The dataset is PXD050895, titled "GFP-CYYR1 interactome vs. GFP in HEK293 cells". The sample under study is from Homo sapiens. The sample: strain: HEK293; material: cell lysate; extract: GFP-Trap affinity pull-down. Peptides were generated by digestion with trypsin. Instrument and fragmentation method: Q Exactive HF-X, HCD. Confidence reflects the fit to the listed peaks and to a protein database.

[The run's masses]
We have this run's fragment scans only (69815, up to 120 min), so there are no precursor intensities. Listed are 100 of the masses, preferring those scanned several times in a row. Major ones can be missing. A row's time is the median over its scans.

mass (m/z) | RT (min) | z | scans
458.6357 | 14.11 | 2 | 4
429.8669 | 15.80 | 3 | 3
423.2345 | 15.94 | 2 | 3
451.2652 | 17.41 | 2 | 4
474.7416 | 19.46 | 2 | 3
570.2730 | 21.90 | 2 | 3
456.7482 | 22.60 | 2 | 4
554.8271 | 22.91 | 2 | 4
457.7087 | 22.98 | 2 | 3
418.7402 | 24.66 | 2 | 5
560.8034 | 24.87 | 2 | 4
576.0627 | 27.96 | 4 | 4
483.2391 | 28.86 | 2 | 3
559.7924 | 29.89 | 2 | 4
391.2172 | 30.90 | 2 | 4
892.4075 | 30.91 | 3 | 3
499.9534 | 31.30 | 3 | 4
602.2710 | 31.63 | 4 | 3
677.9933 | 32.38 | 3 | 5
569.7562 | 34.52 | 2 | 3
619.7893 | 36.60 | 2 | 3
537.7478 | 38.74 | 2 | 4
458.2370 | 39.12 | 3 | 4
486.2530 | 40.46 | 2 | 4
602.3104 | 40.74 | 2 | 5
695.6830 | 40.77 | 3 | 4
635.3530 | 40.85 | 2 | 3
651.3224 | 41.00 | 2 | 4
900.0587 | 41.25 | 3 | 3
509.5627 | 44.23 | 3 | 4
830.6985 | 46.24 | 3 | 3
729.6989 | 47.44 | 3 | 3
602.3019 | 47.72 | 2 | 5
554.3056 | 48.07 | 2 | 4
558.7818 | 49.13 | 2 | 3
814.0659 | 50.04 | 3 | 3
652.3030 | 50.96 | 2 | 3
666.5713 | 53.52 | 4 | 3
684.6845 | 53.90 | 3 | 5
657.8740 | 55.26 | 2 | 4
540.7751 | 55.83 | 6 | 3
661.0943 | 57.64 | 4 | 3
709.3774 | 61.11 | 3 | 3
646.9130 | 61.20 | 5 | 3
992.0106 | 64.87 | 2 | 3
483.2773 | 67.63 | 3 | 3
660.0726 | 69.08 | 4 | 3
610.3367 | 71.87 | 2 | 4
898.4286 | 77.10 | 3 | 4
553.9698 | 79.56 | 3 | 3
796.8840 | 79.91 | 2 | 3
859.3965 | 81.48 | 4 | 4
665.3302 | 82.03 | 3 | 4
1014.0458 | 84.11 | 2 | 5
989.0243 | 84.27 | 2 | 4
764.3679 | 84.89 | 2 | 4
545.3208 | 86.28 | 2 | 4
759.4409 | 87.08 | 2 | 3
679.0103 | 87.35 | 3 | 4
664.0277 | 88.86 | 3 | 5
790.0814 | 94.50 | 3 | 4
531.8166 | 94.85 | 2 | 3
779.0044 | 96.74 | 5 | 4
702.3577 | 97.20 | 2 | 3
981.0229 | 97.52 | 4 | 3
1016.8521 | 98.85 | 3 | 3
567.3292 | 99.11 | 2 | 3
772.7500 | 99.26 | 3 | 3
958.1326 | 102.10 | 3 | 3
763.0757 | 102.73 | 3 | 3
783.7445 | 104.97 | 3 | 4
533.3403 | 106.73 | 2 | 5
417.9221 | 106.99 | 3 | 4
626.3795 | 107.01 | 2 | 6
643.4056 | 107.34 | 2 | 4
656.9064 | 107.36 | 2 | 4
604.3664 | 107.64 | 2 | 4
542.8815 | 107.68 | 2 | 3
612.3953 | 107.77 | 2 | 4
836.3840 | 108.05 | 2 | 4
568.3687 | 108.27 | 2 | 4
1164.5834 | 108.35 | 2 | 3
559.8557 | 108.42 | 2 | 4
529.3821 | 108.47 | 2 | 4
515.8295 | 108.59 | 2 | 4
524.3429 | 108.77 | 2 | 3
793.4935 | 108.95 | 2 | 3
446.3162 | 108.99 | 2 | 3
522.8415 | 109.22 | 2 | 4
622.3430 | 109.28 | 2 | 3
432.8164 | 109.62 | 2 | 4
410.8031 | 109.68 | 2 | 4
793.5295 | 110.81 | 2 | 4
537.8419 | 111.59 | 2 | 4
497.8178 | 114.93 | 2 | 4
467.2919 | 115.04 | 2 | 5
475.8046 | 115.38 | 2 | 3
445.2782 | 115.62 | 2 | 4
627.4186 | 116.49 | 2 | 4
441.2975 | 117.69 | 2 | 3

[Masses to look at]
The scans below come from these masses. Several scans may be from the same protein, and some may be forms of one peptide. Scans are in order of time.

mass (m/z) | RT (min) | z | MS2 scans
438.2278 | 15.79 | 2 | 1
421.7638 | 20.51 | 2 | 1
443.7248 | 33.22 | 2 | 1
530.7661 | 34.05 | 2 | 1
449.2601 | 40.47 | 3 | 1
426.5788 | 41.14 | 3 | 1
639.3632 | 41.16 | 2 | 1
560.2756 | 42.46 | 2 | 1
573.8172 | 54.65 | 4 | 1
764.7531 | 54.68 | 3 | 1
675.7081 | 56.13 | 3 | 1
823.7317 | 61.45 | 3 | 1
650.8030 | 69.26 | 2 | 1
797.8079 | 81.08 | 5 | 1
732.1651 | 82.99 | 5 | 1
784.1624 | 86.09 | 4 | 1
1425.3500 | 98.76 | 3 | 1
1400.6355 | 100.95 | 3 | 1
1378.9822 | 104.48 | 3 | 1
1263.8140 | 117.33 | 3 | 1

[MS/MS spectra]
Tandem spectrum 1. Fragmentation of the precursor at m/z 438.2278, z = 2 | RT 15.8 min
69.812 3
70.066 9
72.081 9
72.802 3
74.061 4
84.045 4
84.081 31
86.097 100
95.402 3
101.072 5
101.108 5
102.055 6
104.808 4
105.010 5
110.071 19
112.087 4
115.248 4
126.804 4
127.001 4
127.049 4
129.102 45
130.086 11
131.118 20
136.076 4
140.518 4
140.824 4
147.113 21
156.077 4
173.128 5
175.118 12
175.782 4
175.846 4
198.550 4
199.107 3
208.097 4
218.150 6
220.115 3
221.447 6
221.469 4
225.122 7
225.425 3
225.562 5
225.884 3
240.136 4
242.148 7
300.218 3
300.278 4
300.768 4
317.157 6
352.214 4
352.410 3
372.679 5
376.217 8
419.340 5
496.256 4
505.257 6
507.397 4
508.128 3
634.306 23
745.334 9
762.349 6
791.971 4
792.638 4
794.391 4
Peak assignments: 147.11 = y1+, 218.15 = y2+, 376.22 = y4+, 505.26 = y5+, 634.31 = y6+, 762.35 = y7+, 242.15 = b2+, 129.10 = y1-H2O+, 130.09 = y1-NH3+, 745.33 = y7-NH3+, 372.68 = y7-H2O++, 225.12 = b2-NH3+, 74.06 = immonium T, 84.05 = immonium E-H2O, 84.08 = immonium K-NH3, 86.10 = immonium L/I, 101.07 = immonium Q, 101.11 = immonium K, 102.06 = immonium E
What it could be:
* LQEETGAK (99%)

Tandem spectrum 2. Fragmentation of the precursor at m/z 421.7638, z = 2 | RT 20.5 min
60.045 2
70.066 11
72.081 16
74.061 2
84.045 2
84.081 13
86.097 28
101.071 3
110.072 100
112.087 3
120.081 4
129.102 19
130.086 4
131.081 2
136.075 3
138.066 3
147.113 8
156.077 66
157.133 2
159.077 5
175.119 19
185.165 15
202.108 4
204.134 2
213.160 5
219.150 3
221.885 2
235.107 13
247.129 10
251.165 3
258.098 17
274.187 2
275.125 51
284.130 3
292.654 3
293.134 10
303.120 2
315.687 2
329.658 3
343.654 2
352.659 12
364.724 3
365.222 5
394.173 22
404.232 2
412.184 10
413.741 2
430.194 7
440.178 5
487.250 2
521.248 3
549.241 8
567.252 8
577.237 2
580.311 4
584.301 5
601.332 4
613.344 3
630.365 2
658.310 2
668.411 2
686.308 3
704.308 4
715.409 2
Peak assignments: 175.12 = y1+, 251.17 = y4++, 630.37 = y5+, 315.69 = y5++, 365.22 = y6++, 213.16 = b2+, 668.41 = b6+, 613.34 = y5-NH3+, 185.17 = a2+, 72.08 = immonium V, 84.05 = immonium E-H2O, 86.10 = immonium L/I, 112.09 = immonium R-NH3
What it could be:
* LVEVARR (25%)

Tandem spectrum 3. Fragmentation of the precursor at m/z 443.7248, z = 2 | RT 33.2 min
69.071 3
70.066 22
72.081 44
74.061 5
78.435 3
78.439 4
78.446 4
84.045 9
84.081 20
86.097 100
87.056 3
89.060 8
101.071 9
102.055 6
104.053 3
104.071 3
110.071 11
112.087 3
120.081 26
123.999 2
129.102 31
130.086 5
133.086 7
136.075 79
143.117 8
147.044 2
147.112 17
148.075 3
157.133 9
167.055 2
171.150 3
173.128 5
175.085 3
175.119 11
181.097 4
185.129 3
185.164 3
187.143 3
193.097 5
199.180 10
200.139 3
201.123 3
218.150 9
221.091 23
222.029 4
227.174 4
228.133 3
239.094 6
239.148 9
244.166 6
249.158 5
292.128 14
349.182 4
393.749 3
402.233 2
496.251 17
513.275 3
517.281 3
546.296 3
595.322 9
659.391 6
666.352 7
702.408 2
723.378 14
Peak assignments: 175.12 = y1+, 349.18 = y3+, 496.25 = y4+, 595.32 = y5+, 666.35 = y6+, 723.38 = y7+, 221.09 = b2+, 292.13 = b3+, 193.10 = a2+, 228.13 = internal GAV, 72.08 = immonium V, 112.09 = immonium R-NH3, 120.08 = immonium F, 136.08 = immonium Y
What it could be:
* YGAVFSSR (99%)

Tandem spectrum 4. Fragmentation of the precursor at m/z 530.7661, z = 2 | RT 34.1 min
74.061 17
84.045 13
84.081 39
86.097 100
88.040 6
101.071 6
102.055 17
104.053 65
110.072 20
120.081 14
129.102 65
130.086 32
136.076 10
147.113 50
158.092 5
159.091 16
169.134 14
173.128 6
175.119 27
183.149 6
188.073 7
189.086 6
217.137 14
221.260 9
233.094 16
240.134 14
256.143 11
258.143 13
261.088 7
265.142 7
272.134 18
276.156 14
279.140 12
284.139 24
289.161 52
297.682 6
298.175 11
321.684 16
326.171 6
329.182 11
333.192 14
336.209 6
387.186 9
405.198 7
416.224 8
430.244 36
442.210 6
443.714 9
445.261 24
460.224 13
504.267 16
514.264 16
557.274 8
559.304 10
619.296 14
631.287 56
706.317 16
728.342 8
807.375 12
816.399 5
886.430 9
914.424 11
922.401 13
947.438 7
Peak assignments: 147.11 = y1+, 333.19 = y2+, 430.24 = y3+, 816.40 = y6+, 947.44 = y7+, 631.29 = b5+, 728.34 = b6+, 914.42 = b7+, 129.10 = y1-H2O+, 130.09 = y1-NH3+, 217.14 = a2+, 886.43 = a7+, 84.08 = immonium K-NH3, 86.10 = immonium L/I, 88.04 = immonium D, 104.05 = immonium M, 159.09 = immonium W
What it could be:
* LMDRDPWK (99%)

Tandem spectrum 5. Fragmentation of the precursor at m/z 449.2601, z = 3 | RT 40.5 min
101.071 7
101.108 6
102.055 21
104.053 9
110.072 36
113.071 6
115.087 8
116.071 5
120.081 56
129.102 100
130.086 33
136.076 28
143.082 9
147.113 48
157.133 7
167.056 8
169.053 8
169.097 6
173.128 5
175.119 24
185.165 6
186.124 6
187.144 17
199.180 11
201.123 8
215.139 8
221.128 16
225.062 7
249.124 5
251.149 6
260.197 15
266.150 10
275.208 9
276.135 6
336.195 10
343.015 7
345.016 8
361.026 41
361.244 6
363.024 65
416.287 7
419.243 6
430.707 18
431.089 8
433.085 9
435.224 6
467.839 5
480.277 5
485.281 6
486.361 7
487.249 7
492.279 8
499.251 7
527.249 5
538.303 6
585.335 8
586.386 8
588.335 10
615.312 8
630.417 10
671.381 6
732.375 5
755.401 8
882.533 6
Peak assignments: 147.11 = y1+, 260.20 = y2+, 187.14 = y3++, 486.36 = y4+, 882.53 = y8+, 186.12 = b2+, 430.71 = b8++, 487.25 = b9++, 129.10 = y1-H2O+, 130.09 = y1-NH3+, 169.10 = b2-NH3+, 101.11 = a1+, 104.05 = immonium M, 110.07 = immonium H, 120.08 = immonium F
What it could be:
* KGMFASTHLILK (99%)

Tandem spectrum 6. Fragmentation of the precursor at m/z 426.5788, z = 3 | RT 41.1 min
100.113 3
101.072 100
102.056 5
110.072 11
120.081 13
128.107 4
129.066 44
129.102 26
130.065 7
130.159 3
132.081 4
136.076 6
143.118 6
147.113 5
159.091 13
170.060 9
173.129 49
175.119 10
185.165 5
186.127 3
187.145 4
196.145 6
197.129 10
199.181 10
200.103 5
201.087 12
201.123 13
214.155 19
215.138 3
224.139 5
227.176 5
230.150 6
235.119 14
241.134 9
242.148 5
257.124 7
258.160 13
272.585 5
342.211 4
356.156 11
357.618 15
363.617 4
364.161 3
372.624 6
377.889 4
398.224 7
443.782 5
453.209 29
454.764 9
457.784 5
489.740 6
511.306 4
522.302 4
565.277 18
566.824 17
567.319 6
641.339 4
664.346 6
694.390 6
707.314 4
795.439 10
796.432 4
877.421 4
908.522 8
Peak assignments: 356.16 = y3+, 453.21 = y4+, 694.39 = y6+, 795.44 = y7+, 398.22 = y7++, 908.52 = y8+, 454.76 = y8++, 511.31 = y9++, 129.07 = b2+, 257.12 = b3+, 201.09 = y2-H2O+, 566.82 = y10-NH3++, 567.32 = b6-NH3+, 101.07 = a2+, 187.15 = internal LT-CO, 197.13 = internal LT-H2O, 199.18 = internal IL-CO, 200.10 = internal AQ, 214.16 = internal QI-CO, 215.14 = internal LT, 227.18 = internal IL, 230.15 = internal TK, 235.12 = internal PH, 242.15 = internal QI, 364.16 = internal PHE, 102.06 = immonium E, 110.07 = immonium H
What it could be:
* GAQILTKLPHEA (99%)

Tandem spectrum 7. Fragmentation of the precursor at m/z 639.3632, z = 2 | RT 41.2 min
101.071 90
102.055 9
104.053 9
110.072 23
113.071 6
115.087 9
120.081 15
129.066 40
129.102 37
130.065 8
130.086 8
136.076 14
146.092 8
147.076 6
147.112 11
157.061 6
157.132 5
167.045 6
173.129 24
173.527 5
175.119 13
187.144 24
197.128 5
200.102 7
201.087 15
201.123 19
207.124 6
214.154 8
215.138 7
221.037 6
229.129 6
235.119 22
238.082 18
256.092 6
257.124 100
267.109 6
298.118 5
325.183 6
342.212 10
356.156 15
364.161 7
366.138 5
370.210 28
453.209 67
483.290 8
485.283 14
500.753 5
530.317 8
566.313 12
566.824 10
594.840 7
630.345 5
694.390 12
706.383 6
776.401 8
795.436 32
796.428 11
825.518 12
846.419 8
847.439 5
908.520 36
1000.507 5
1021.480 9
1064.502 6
Same neutral mass as scan 6, at another charge and at about the same time. The peaks in common include that scan's b2+, b3+, y3+, y4+, y6+, y7+ and y8+.
Peak assignments: 356.16 = y3+, 453.21 = y4+, 694.39 = y6+, 795.44 = y7+, 908.52 = y8+, 129.07 = b2+, 257.12 = b3+, 370.21 = b4+, 483.29 = b5+, 825.52 = b8+, 530.32 = b10++, 594.84 = b11++, 201.09 = y2-H2O+, 566.82 = y10-NH3++, 101.07 = a2+, 229.13 = a3+, 342.21 = a4+, 187.14 = internal LT-CO, 197.13 = internal LT-H2O, 200.10 = internal AQ, 207.12 = internal PH-CO, 215.14 = internal LT, 235.12 = internal PH, 267.11 = internal HE, 364.16 = internal PHE, 102.06 = immonium E, 110.07 = immonium H
What it could be:
* GAQILTKLPHEA (99%)

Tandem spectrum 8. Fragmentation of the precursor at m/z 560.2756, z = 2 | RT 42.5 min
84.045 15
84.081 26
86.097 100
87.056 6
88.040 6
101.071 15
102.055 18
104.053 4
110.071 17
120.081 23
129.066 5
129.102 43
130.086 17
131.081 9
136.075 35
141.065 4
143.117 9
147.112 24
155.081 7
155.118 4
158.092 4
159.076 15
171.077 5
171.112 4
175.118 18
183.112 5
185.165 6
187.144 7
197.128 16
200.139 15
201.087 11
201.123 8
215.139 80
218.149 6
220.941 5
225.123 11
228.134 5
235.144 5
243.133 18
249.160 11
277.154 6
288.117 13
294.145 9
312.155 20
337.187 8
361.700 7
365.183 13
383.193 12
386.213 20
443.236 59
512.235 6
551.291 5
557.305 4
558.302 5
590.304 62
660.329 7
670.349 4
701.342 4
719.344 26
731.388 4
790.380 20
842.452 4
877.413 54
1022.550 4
Peak assignments: 175.12 = y1+, 386.21 = y4+, 443.24 = y5+, 590.30 = y6+, 719.34 = y7+, 790.38 = y8+, 877.41 = y9+, 243.13 = b2+, 158.09 = y1-NH3+, 225.12 = b2-H2O+, 312.16 = b3-H2O+, 383.19 = b4-H2O+, 512.24 = b5-H2O+, 102.06 = a1+, 215.14 = a2+, 131.08 = internal SA-CO, 141.07 = internal SA-H2O, 155.08 = internal GP, 159.08 = internal SA, 183.11 = internal LS-H2O, 201.09 = internal AE, 201.12 = internal LS, 288.12 = internal SAE, 84.05 = immonium E-H2O, 86.10 = immonium L/I, 120.08 = immonium F
What it could be:
* ELSAEFGPGGR (99%)

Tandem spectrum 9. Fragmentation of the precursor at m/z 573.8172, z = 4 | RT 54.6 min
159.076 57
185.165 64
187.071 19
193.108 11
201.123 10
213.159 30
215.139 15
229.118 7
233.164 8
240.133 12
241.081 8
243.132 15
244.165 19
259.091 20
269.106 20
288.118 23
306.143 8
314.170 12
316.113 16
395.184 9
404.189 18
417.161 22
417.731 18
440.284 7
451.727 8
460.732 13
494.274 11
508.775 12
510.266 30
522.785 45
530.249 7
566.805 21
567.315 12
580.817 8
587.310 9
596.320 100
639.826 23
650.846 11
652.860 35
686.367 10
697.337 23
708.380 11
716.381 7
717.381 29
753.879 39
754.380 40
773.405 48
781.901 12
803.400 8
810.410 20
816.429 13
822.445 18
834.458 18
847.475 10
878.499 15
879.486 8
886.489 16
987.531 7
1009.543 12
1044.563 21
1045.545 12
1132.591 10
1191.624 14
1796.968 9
Peak assignments: 244.17 = y2+, 440.28 = y4+, 822.45 = y8+, 580.82 = y12++, 1796.97 = y18+, 404.19 = b7++, 460.73 = b8++, 510.27 = b9++, 1132.59 = b10+, 566.81 = b10++, 650.85 = b12++, 686.37 = b13++, 395.18 = b7-H2O++, 451.73 = b8-H2O++
What it could be:
* [Gln->pyro-Glu]-QRDISHSIVLPAAVSSAHPVPK (90%)
Likely also present: TGEEIFGTIGMRPNAK/3 at m/z 574.29, with 159.08 = b2+, 288.12 = b3+, 417.16 = b4+, 716.38 = y6+, 773.41 = y7+, 886.49 = y8+, 987.53 = y9+, 1191.62 = y11+

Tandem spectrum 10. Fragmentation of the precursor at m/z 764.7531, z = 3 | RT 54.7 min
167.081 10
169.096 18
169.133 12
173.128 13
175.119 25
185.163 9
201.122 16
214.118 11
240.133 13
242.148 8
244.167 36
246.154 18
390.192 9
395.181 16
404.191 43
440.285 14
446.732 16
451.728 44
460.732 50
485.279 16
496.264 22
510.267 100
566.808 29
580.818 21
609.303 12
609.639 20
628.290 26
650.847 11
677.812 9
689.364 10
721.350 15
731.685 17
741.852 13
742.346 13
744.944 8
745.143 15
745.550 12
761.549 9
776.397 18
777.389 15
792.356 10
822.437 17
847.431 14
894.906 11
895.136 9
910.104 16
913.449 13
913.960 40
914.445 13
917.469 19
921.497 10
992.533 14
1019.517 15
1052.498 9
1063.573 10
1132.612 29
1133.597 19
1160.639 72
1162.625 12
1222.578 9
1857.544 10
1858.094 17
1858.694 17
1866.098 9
The same neutral mass as scan 9, in a different charge state and at about the same time. The peaks in common include scan 9's b9++, b10+, b10++, b12++, y2+, y4+, y8+ and y12++.
Peak assignments: 244.17 = y2+, 440.29 = y4+, 822.44 = y8+, 921.50 = y9+, 992.53 = y10+, 1063.57 = y11+, 1160.64 = y12+, 580.82 = y12++, 404.19 = b7++, 460.73 = b8++, 1019.52 = b9+, 510.27 = b9++, 1132.61 = b10+, 566.81 = b10++, 650.85 = b12++, 395.18 = b7-H2O++, 451.73 = b8-H2O++, 169.10 = internal PA, 173.13 = internal IS-CO, 201.12 = internal IS, 240.13 = internal PAA, 242.15 = internal AAV
What it could be:
* [Gln->pyro-Glu]-QRDISHSIVLPAAVSSAHPVPK (90%)

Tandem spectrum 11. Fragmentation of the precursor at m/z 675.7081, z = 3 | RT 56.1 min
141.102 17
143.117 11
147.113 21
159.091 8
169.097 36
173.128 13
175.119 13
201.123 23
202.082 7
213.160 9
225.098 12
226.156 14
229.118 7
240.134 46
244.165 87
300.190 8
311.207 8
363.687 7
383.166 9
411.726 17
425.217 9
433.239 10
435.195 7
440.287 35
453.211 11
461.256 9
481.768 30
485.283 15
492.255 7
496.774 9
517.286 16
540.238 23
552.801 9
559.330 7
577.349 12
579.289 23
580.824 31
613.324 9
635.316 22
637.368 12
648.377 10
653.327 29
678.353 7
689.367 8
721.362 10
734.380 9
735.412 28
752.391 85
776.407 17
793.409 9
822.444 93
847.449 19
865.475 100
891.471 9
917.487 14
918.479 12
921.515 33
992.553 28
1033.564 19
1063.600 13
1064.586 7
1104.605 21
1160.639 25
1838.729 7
Relative to scan 10, the neutral mass is about 267.14 Da lighter. The peaks in common include that scan's y2+, y4+, y8+, y9+, y10+, y12+ and y12++. Shifted by that mass, divided by the ion's charge: scan 10's b9+ to 752.39 (b7+ here), b10+ to 865.48 (b8+ here), b10++ to 433.24 (b8++ here), b12++ to 517.29 (b10++ here).
Peak assignments: 147.11 = y1+, 244.17 = y2+, 440.29 = y4+, 577.35 = y5+, 648.38 = y6+, 735.41 = y7+, 822.44 = y8+, 411.73 = y8++, 921.52 = y9+, 461.26 = y9++, 992.55 = y10+, 496.77 = y10++, 1063.60 = y11+, 1160.64 = y12+, 580.82 = y12++, 637.37 = y13++, 229.12 = b2+, 453.21 = b4+, 540.24 = b5+, 653.33 = b6+, 752.39 = b7+, 865.48 = b8+, 433.24 = b8++, 481.77 = b9++, 1033.56 = b10+, 517.29 = b10++, 1104.61 = b11+, 552.80 = b11++, 689.37 = b14++, 793.41 = b16++, 891.47 = b18++, 226.16 = y2-H2O+, 435.20 = b4-H2O+, 635.32 = b6-H2O+, 734.38 = b7-H2O+, 201.12 = a2+, 141.10 = internal PA-CO, 169.10 = internal PA, 213.16 = internal IV, 225.10 = internal SH, 240.13 = internal PAA, 300.19 = internal SIV, 383.17 = internal SSAH
What it could be:
* DISHSIVLPAAVSSAHPVPK (99%)

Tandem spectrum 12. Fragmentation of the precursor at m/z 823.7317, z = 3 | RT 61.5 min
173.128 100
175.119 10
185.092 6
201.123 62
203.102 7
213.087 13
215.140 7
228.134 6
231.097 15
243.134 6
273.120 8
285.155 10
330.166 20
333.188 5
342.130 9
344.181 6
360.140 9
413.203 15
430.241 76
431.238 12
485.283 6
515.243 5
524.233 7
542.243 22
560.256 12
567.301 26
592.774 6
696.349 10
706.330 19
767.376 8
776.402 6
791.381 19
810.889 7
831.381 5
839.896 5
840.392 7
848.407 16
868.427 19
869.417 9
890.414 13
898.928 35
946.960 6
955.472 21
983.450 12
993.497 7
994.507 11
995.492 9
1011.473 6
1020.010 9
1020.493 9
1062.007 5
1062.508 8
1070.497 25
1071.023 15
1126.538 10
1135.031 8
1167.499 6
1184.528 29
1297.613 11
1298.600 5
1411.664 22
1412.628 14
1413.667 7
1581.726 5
Peak assignments: 175.12 = y1+, 333.19 = y3+, 430.24 = y4+, 567.30 = y5+, 696.35 = y6+, 767.38 = y7+, 868.43 = y8+, 983.45 = y9+, 1070.50 = y10+, 1184.53 = y11+, 592.77 = y11++, 1297.61 = y12+, 1411.66 = y13+, 706.33 = y13++, 791.38 = y15++, 848.41 = y16++, 898.93 = y17++, 955.47 = y18++, 1135.03 = y21++, 201.12 = b2+, 330.17 = b3+, 560.26 = b5+, 1167.50 = y11-NH3+, 839.90 = y16-NH3++, 890.41 = y17-NH3++, 946.96 = y18-NH3++, 1062.01 = y20-NH3++, 413.20 = b4-H2O+, 542.24 = b5-H2O+, 1011.47 = b19-H2O++, 173.13 = a2+, 203.10 = internal ET-CO, 213.09 = internal ET-H2O, 215.14 = internal IT, 228.13 = internal IN, 231.10 = internal ET, 243.13 = internal LE, 273.12 = internal TNG, 285.16 = internal NGI, 342.13 = internal ETE-H2O, 344.18 = internal LET, 360.14 = internal ETE, 840.39 = y16-NH3++ M+1, 1062.51 = y20-NH3++ M+1
What it could be:
* SLETEITNGINLNSDTAEHPGTR (99%)

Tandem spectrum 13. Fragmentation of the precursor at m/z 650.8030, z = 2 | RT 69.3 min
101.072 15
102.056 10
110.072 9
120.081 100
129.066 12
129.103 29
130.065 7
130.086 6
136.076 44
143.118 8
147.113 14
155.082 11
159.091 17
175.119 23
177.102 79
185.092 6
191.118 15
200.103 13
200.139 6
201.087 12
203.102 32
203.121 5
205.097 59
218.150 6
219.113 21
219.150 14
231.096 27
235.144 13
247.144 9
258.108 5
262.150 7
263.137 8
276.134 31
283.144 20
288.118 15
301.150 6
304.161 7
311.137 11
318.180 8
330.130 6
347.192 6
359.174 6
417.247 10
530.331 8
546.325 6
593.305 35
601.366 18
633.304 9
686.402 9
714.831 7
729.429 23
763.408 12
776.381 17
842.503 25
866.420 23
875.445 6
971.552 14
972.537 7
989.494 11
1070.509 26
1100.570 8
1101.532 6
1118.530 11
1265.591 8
Peak assignments: 175.12 = y1+, 262.15 = y2+, 593.31 = y5+, 763.41 = y7+, 866.42 = y8+, 1070.51 = y10+, 231.10 = b2+, 288.12 = b3+, 203.10 = a2+, 102.06 = immonium E, 120.08 = immonium F
What it could be:
* TEGFCGLPSFSR (99%)

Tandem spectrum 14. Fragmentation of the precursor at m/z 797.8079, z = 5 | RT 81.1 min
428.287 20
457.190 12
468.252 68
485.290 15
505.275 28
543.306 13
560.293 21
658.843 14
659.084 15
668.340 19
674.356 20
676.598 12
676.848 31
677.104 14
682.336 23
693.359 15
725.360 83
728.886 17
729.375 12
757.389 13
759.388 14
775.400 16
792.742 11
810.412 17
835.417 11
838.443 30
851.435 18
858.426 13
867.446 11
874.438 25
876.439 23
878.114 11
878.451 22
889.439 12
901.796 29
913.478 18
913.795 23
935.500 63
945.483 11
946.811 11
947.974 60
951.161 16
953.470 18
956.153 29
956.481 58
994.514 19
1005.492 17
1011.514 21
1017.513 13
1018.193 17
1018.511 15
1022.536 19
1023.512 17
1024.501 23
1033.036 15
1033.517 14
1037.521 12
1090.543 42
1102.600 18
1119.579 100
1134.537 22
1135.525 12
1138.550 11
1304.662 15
Peak assignments: 505.28 = y5+, 668.34 = y6+, 725.36 = y7+, 838.44 = y8+, 935.50 = y9+, 468.25 = y9++, 1022.54 = y10+, 1119.58 = y11+, 560.29 = y11++, 913.48 = y25+++, 951.16 = y26+++, 428.29 = b4+, 543.31 = b5+, 674.36 = b6+, 775.40 = b7+, 876.44 = b8+, 1005.49 = b9+, 1134.54 = b10+, 878.11 = b23+++, 901.80 = b24+++, 956.15 = b25+++, 1017.51 = b27+++, 757.39 = b7-H2O+, 858.43 = b8-H2O+, 878.45 = b23+++ M+1, 956.48 = b25+++ M+1
What it could be:
* SLKVDMTTEEIDALVHREIISHNAYPSPLGYGGFPK (90%)

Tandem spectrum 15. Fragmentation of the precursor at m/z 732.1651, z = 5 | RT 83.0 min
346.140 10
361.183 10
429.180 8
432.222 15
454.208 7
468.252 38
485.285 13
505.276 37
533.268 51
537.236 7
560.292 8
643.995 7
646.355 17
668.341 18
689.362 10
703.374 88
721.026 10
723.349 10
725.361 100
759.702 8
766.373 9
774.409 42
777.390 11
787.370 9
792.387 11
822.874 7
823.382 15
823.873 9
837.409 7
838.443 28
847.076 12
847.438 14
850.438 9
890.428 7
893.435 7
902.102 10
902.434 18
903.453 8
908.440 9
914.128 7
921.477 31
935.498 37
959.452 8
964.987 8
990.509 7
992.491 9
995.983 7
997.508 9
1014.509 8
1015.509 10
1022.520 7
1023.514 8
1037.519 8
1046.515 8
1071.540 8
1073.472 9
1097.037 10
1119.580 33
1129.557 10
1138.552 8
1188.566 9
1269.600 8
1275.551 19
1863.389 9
Relative to scan 14, the neutral mass is about 328.21 Da lighter. Recurring here: that scan's y6+, y7+, y8+, y9+, y9++, y10+, y11+ and y11++. Moved by the same mass, divided by the ion's charge: scan 14's b6+ to 346.14 (b3+ here), b24+++ to 792.39 (b21+++ here).
Peak assignments: 505.28 = y5+, 668.34 = y6+, 725.36 = y7+, 838.44 = y8+, 935.50 = y9+, 468.25 = y9++, 1022.52 = y10+, 1119.58 = y11+, 560.29 = y11++, 346.14 = b3+, 792.39 = b21+++, 1269.60 = b22++, 1138.55 = b31+++, 837.41 = y16-H2O++, 1015.51 = y19-NH3++, 429.18 = b4-H2O+, 1023.51 = y10+ M+1
What it could be:
* VDMTTEEIDALVHREIISHNAYPSPLGYGGFPK (90%)

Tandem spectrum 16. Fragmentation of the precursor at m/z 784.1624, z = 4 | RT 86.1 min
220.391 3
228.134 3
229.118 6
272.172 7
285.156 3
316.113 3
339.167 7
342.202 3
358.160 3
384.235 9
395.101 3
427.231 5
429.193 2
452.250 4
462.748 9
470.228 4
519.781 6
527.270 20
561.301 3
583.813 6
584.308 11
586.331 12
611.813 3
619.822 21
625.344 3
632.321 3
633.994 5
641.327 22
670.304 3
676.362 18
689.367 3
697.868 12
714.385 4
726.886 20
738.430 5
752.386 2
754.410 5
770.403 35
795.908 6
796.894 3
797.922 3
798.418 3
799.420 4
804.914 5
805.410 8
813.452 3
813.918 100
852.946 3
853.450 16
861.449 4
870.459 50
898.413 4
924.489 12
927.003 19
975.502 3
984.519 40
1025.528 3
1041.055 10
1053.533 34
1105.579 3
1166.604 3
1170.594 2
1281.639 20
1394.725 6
Peak assignments: 805.41 = y8+, 527.27 = y10++, 1166.60 = y11+, 583.81 = y11++, 342.20 = b3+, 1053.53 = b10+, 984.52 = b18++, 1041.06 = b19++, 796.89 = y15-NH3++, 754.41 = b14-NH3++, 975.50 = b18-H2O++, 1105.58 = b20-H2O++, 316.11 = internal EAD
What it could be:
* VLEVTDLPEGITRTEADKLFTQLAMSGAK (60%)

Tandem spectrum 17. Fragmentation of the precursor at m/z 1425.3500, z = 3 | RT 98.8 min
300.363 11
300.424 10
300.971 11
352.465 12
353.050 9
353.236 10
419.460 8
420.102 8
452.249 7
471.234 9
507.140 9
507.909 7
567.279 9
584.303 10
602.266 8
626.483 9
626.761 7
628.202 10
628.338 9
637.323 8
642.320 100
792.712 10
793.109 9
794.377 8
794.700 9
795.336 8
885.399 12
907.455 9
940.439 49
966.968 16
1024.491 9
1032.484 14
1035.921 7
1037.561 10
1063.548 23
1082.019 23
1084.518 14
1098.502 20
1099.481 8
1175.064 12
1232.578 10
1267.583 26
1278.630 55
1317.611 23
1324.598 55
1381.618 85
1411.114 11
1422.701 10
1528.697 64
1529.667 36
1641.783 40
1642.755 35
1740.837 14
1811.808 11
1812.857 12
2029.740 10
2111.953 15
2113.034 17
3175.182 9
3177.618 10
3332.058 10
Peak assignments: 452.25 = y4+, 567.28 = y5+, 940.44 = y8+, 1098.50 = y10+, 1324.60 = y12+, 1381.62 = y13+, 1528.70 = y14+, 1641.78 = y15+, 1740.84 = y16+, 642.32 = b5+, 907.46 = b8+, 1063.55 = b10+, 1278.63 = b13+, 966.97 = b19++, 1032.48 = b20++, 1082.02 = b21++, 1175.06 = b22++, 1267.58 = b24++, 471.23 = internal VWNA
What it could be:
* RLQEDPPAGVSGAPSENNIMVWNAVIFGPEGTPFEDGTFK (90%)

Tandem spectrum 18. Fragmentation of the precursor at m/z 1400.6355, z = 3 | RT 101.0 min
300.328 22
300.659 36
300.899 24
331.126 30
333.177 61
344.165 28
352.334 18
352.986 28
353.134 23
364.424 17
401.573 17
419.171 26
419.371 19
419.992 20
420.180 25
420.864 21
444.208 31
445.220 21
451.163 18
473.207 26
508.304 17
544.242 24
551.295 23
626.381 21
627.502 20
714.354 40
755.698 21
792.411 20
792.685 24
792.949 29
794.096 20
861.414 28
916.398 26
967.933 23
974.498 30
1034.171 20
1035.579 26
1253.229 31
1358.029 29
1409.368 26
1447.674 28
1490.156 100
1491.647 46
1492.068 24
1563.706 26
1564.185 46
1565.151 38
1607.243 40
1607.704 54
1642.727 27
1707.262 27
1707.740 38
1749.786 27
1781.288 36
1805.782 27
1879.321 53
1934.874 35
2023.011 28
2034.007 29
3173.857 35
Peak assignments: 551.30 = y4+, 714.35 = y5+, 861.41 = y6+, 974.50 = y7+, 1805.78 = y14+, 1490.16 = y24++, 1563.71 = y25++, 1607.24 = y26++, 1642.73 = y27++, 1707.26 = y28++, 444.21 = b4+, 916.40 = b8+, 1564.19 = b27++, 344.17 = internal PVM[Oxidation], 544.24 = internal PVM[Oxidation]EA
What it could be:
* LSDQPVM[Oxidation]EASFPNVSSFEWVKDEEDEDVLFYTFQR (90%)

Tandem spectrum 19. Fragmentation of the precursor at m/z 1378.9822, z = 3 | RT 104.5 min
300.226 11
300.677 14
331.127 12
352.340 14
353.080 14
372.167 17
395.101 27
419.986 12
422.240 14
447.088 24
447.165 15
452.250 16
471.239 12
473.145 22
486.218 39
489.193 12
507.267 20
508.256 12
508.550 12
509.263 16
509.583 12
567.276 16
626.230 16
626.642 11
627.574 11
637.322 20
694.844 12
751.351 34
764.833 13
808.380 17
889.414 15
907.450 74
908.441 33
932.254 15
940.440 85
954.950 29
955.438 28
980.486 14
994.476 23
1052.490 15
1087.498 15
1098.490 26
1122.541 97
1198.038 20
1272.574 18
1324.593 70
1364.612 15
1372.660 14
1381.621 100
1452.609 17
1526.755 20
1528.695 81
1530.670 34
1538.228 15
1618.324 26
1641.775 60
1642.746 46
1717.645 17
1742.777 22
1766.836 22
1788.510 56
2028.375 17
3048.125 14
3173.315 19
Compared with scan 17, the neutral mass is about 139.10 Da lighter. Recurring here: that scan's y4+, y5+, y8+, y12+, y13+, y14+ and y15+.
Peak assignments: 452.25 = y4+, 567.28 = y5+, 940.44 = y8+, 1324.59 = y12+, 1381.62 = y13+, 1528.70 = y14+, 1641.78 = y15+, 486.22 = b4+, 751.35 = b7+, 808.38 = b8+, 907.45 = b9+, 994.48 = b10+, 1122.54 = b12+, 1364.61 = y13-NH3+, 954.95 = y18-NH3++, 372.17 = internal WNA, 422.24 = internal PPAGV, 489.19 = internal PFED
What it could be:
* LQEDPPAGVSGAPSEN[Deamidated]NIM[Oxidation]VWNAVIFGPEGTPFEDGTFK (50%)
* LQEDPPAGVSGAPSENN[Deamidated]IM[Oxidation]VWNAVIFGPEGTPFEDGTFK (35%)

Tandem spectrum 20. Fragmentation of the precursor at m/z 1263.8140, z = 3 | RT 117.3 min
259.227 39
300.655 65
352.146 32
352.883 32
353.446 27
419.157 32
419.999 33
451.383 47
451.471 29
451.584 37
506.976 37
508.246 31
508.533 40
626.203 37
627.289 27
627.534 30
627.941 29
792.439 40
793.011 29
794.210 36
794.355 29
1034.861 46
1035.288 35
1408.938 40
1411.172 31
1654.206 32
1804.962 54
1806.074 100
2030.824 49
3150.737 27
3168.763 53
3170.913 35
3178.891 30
Peak assignments: none
What it could be: unassigned

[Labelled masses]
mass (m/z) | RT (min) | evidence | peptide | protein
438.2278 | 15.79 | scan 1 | LQEETGAK | KHDRBS1 (or a close relative)
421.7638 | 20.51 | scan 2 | LVEVARR (only a guess) | METAP1D (or a close relative), if the peptide is right
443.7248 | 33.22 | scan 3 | YGAVFSSR | DDX11 (or a close relative)
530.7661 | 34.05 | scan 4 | LMDRDPWK | ALKBH4
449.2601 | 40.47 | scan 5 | KGMFASTHLILK | TOPBP1
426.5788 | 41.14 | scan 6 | GAQILTKLPHEA | METAP1D
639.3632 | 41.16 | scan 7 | GAQILTKLPHEA | METAP1D
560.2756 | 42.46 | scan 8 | ELSAEFGPGGR | ALKBH4
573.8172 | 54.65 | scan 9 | [Gln->pyro-Glu]-QRDISHSIVLPAAVSSAHPVPK | METAP1D
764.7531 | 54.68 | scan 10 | [Gln->pyro-Glu]-QRDISHSIVLPAAVSSAHPVPK | METAP1D
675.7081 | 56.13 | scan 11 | DISHSIVLPAAVSSAHPVPK | METAP1D
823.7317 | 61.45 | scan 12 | SLETEITNGINLNSDTAEHPGTR | TOPBP1
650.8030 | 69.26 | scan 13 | TEGFCGLPSFSR | ALKBH4
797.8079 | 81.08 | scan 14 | SLKVDMTTEEIDALVHREIISHNAYPSPLGYGGFPK | METAP1D
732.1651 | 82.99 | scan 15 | VDMTTEEIDALVHREIISHNAYPSPLGYGGFPK | METAP1D
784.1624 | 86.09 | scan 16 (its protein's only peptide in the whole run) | VLEVTDLPEGITRTEADKLFTQLAMSGAK (uncertain) | R3HDM2, if the peptide is right (rests on one peptide)
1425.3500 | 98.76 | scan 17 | RLQEDPPAGVSGAPSENNIMVWNAVIFGPEGTPFEDGTFK | UBE2A
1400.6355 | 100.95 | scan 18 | LSDQPVM[Oxidation]EASFPNVSSFEWVKDEEDEDVLFYTFQR | PREPL
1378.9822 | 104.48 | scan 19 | LQEDPPAGVSGAPSEN[Deamidated]NIM[Oxidation]VWNAVIFGPEGTPFEDGTFK (uncertain) | UBE2A
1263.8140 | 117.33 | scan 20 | unassigned | -

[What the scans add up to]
- Scans 4, 8 and 13: 3 peptides of Alpha-ketoglutarate-dependent dioxygenase alkB homolog 4 (ALKBH4, Q9NXW9). These scans cover residues 91-98, 122-133 and 272-282 of its 302 residues.
- Scans 5 and 12: 2 peptides of DNA topoisomerase 2-binding protein 1 (TOPBP1, Q92547). These scans cover residues 687-698 and 747-769 of its 1522 residues.
- Scans 6, 7, 9, 10, 11, 14 and 15: 5 peptides of Methionine aminopeptidase 1D, mitochondrial (METAP1D, Q6UB28). These scans cover residues 45-66, 114-149 and 324-335 of its 335 residues. Scan 2 may belong here too.
- Scans 17 and 19: 2 peptides of Ubiquitin-conjugating enzyme E2 A (UBE2A, P49459). These scans cover residues 15-54 of its 152 residues.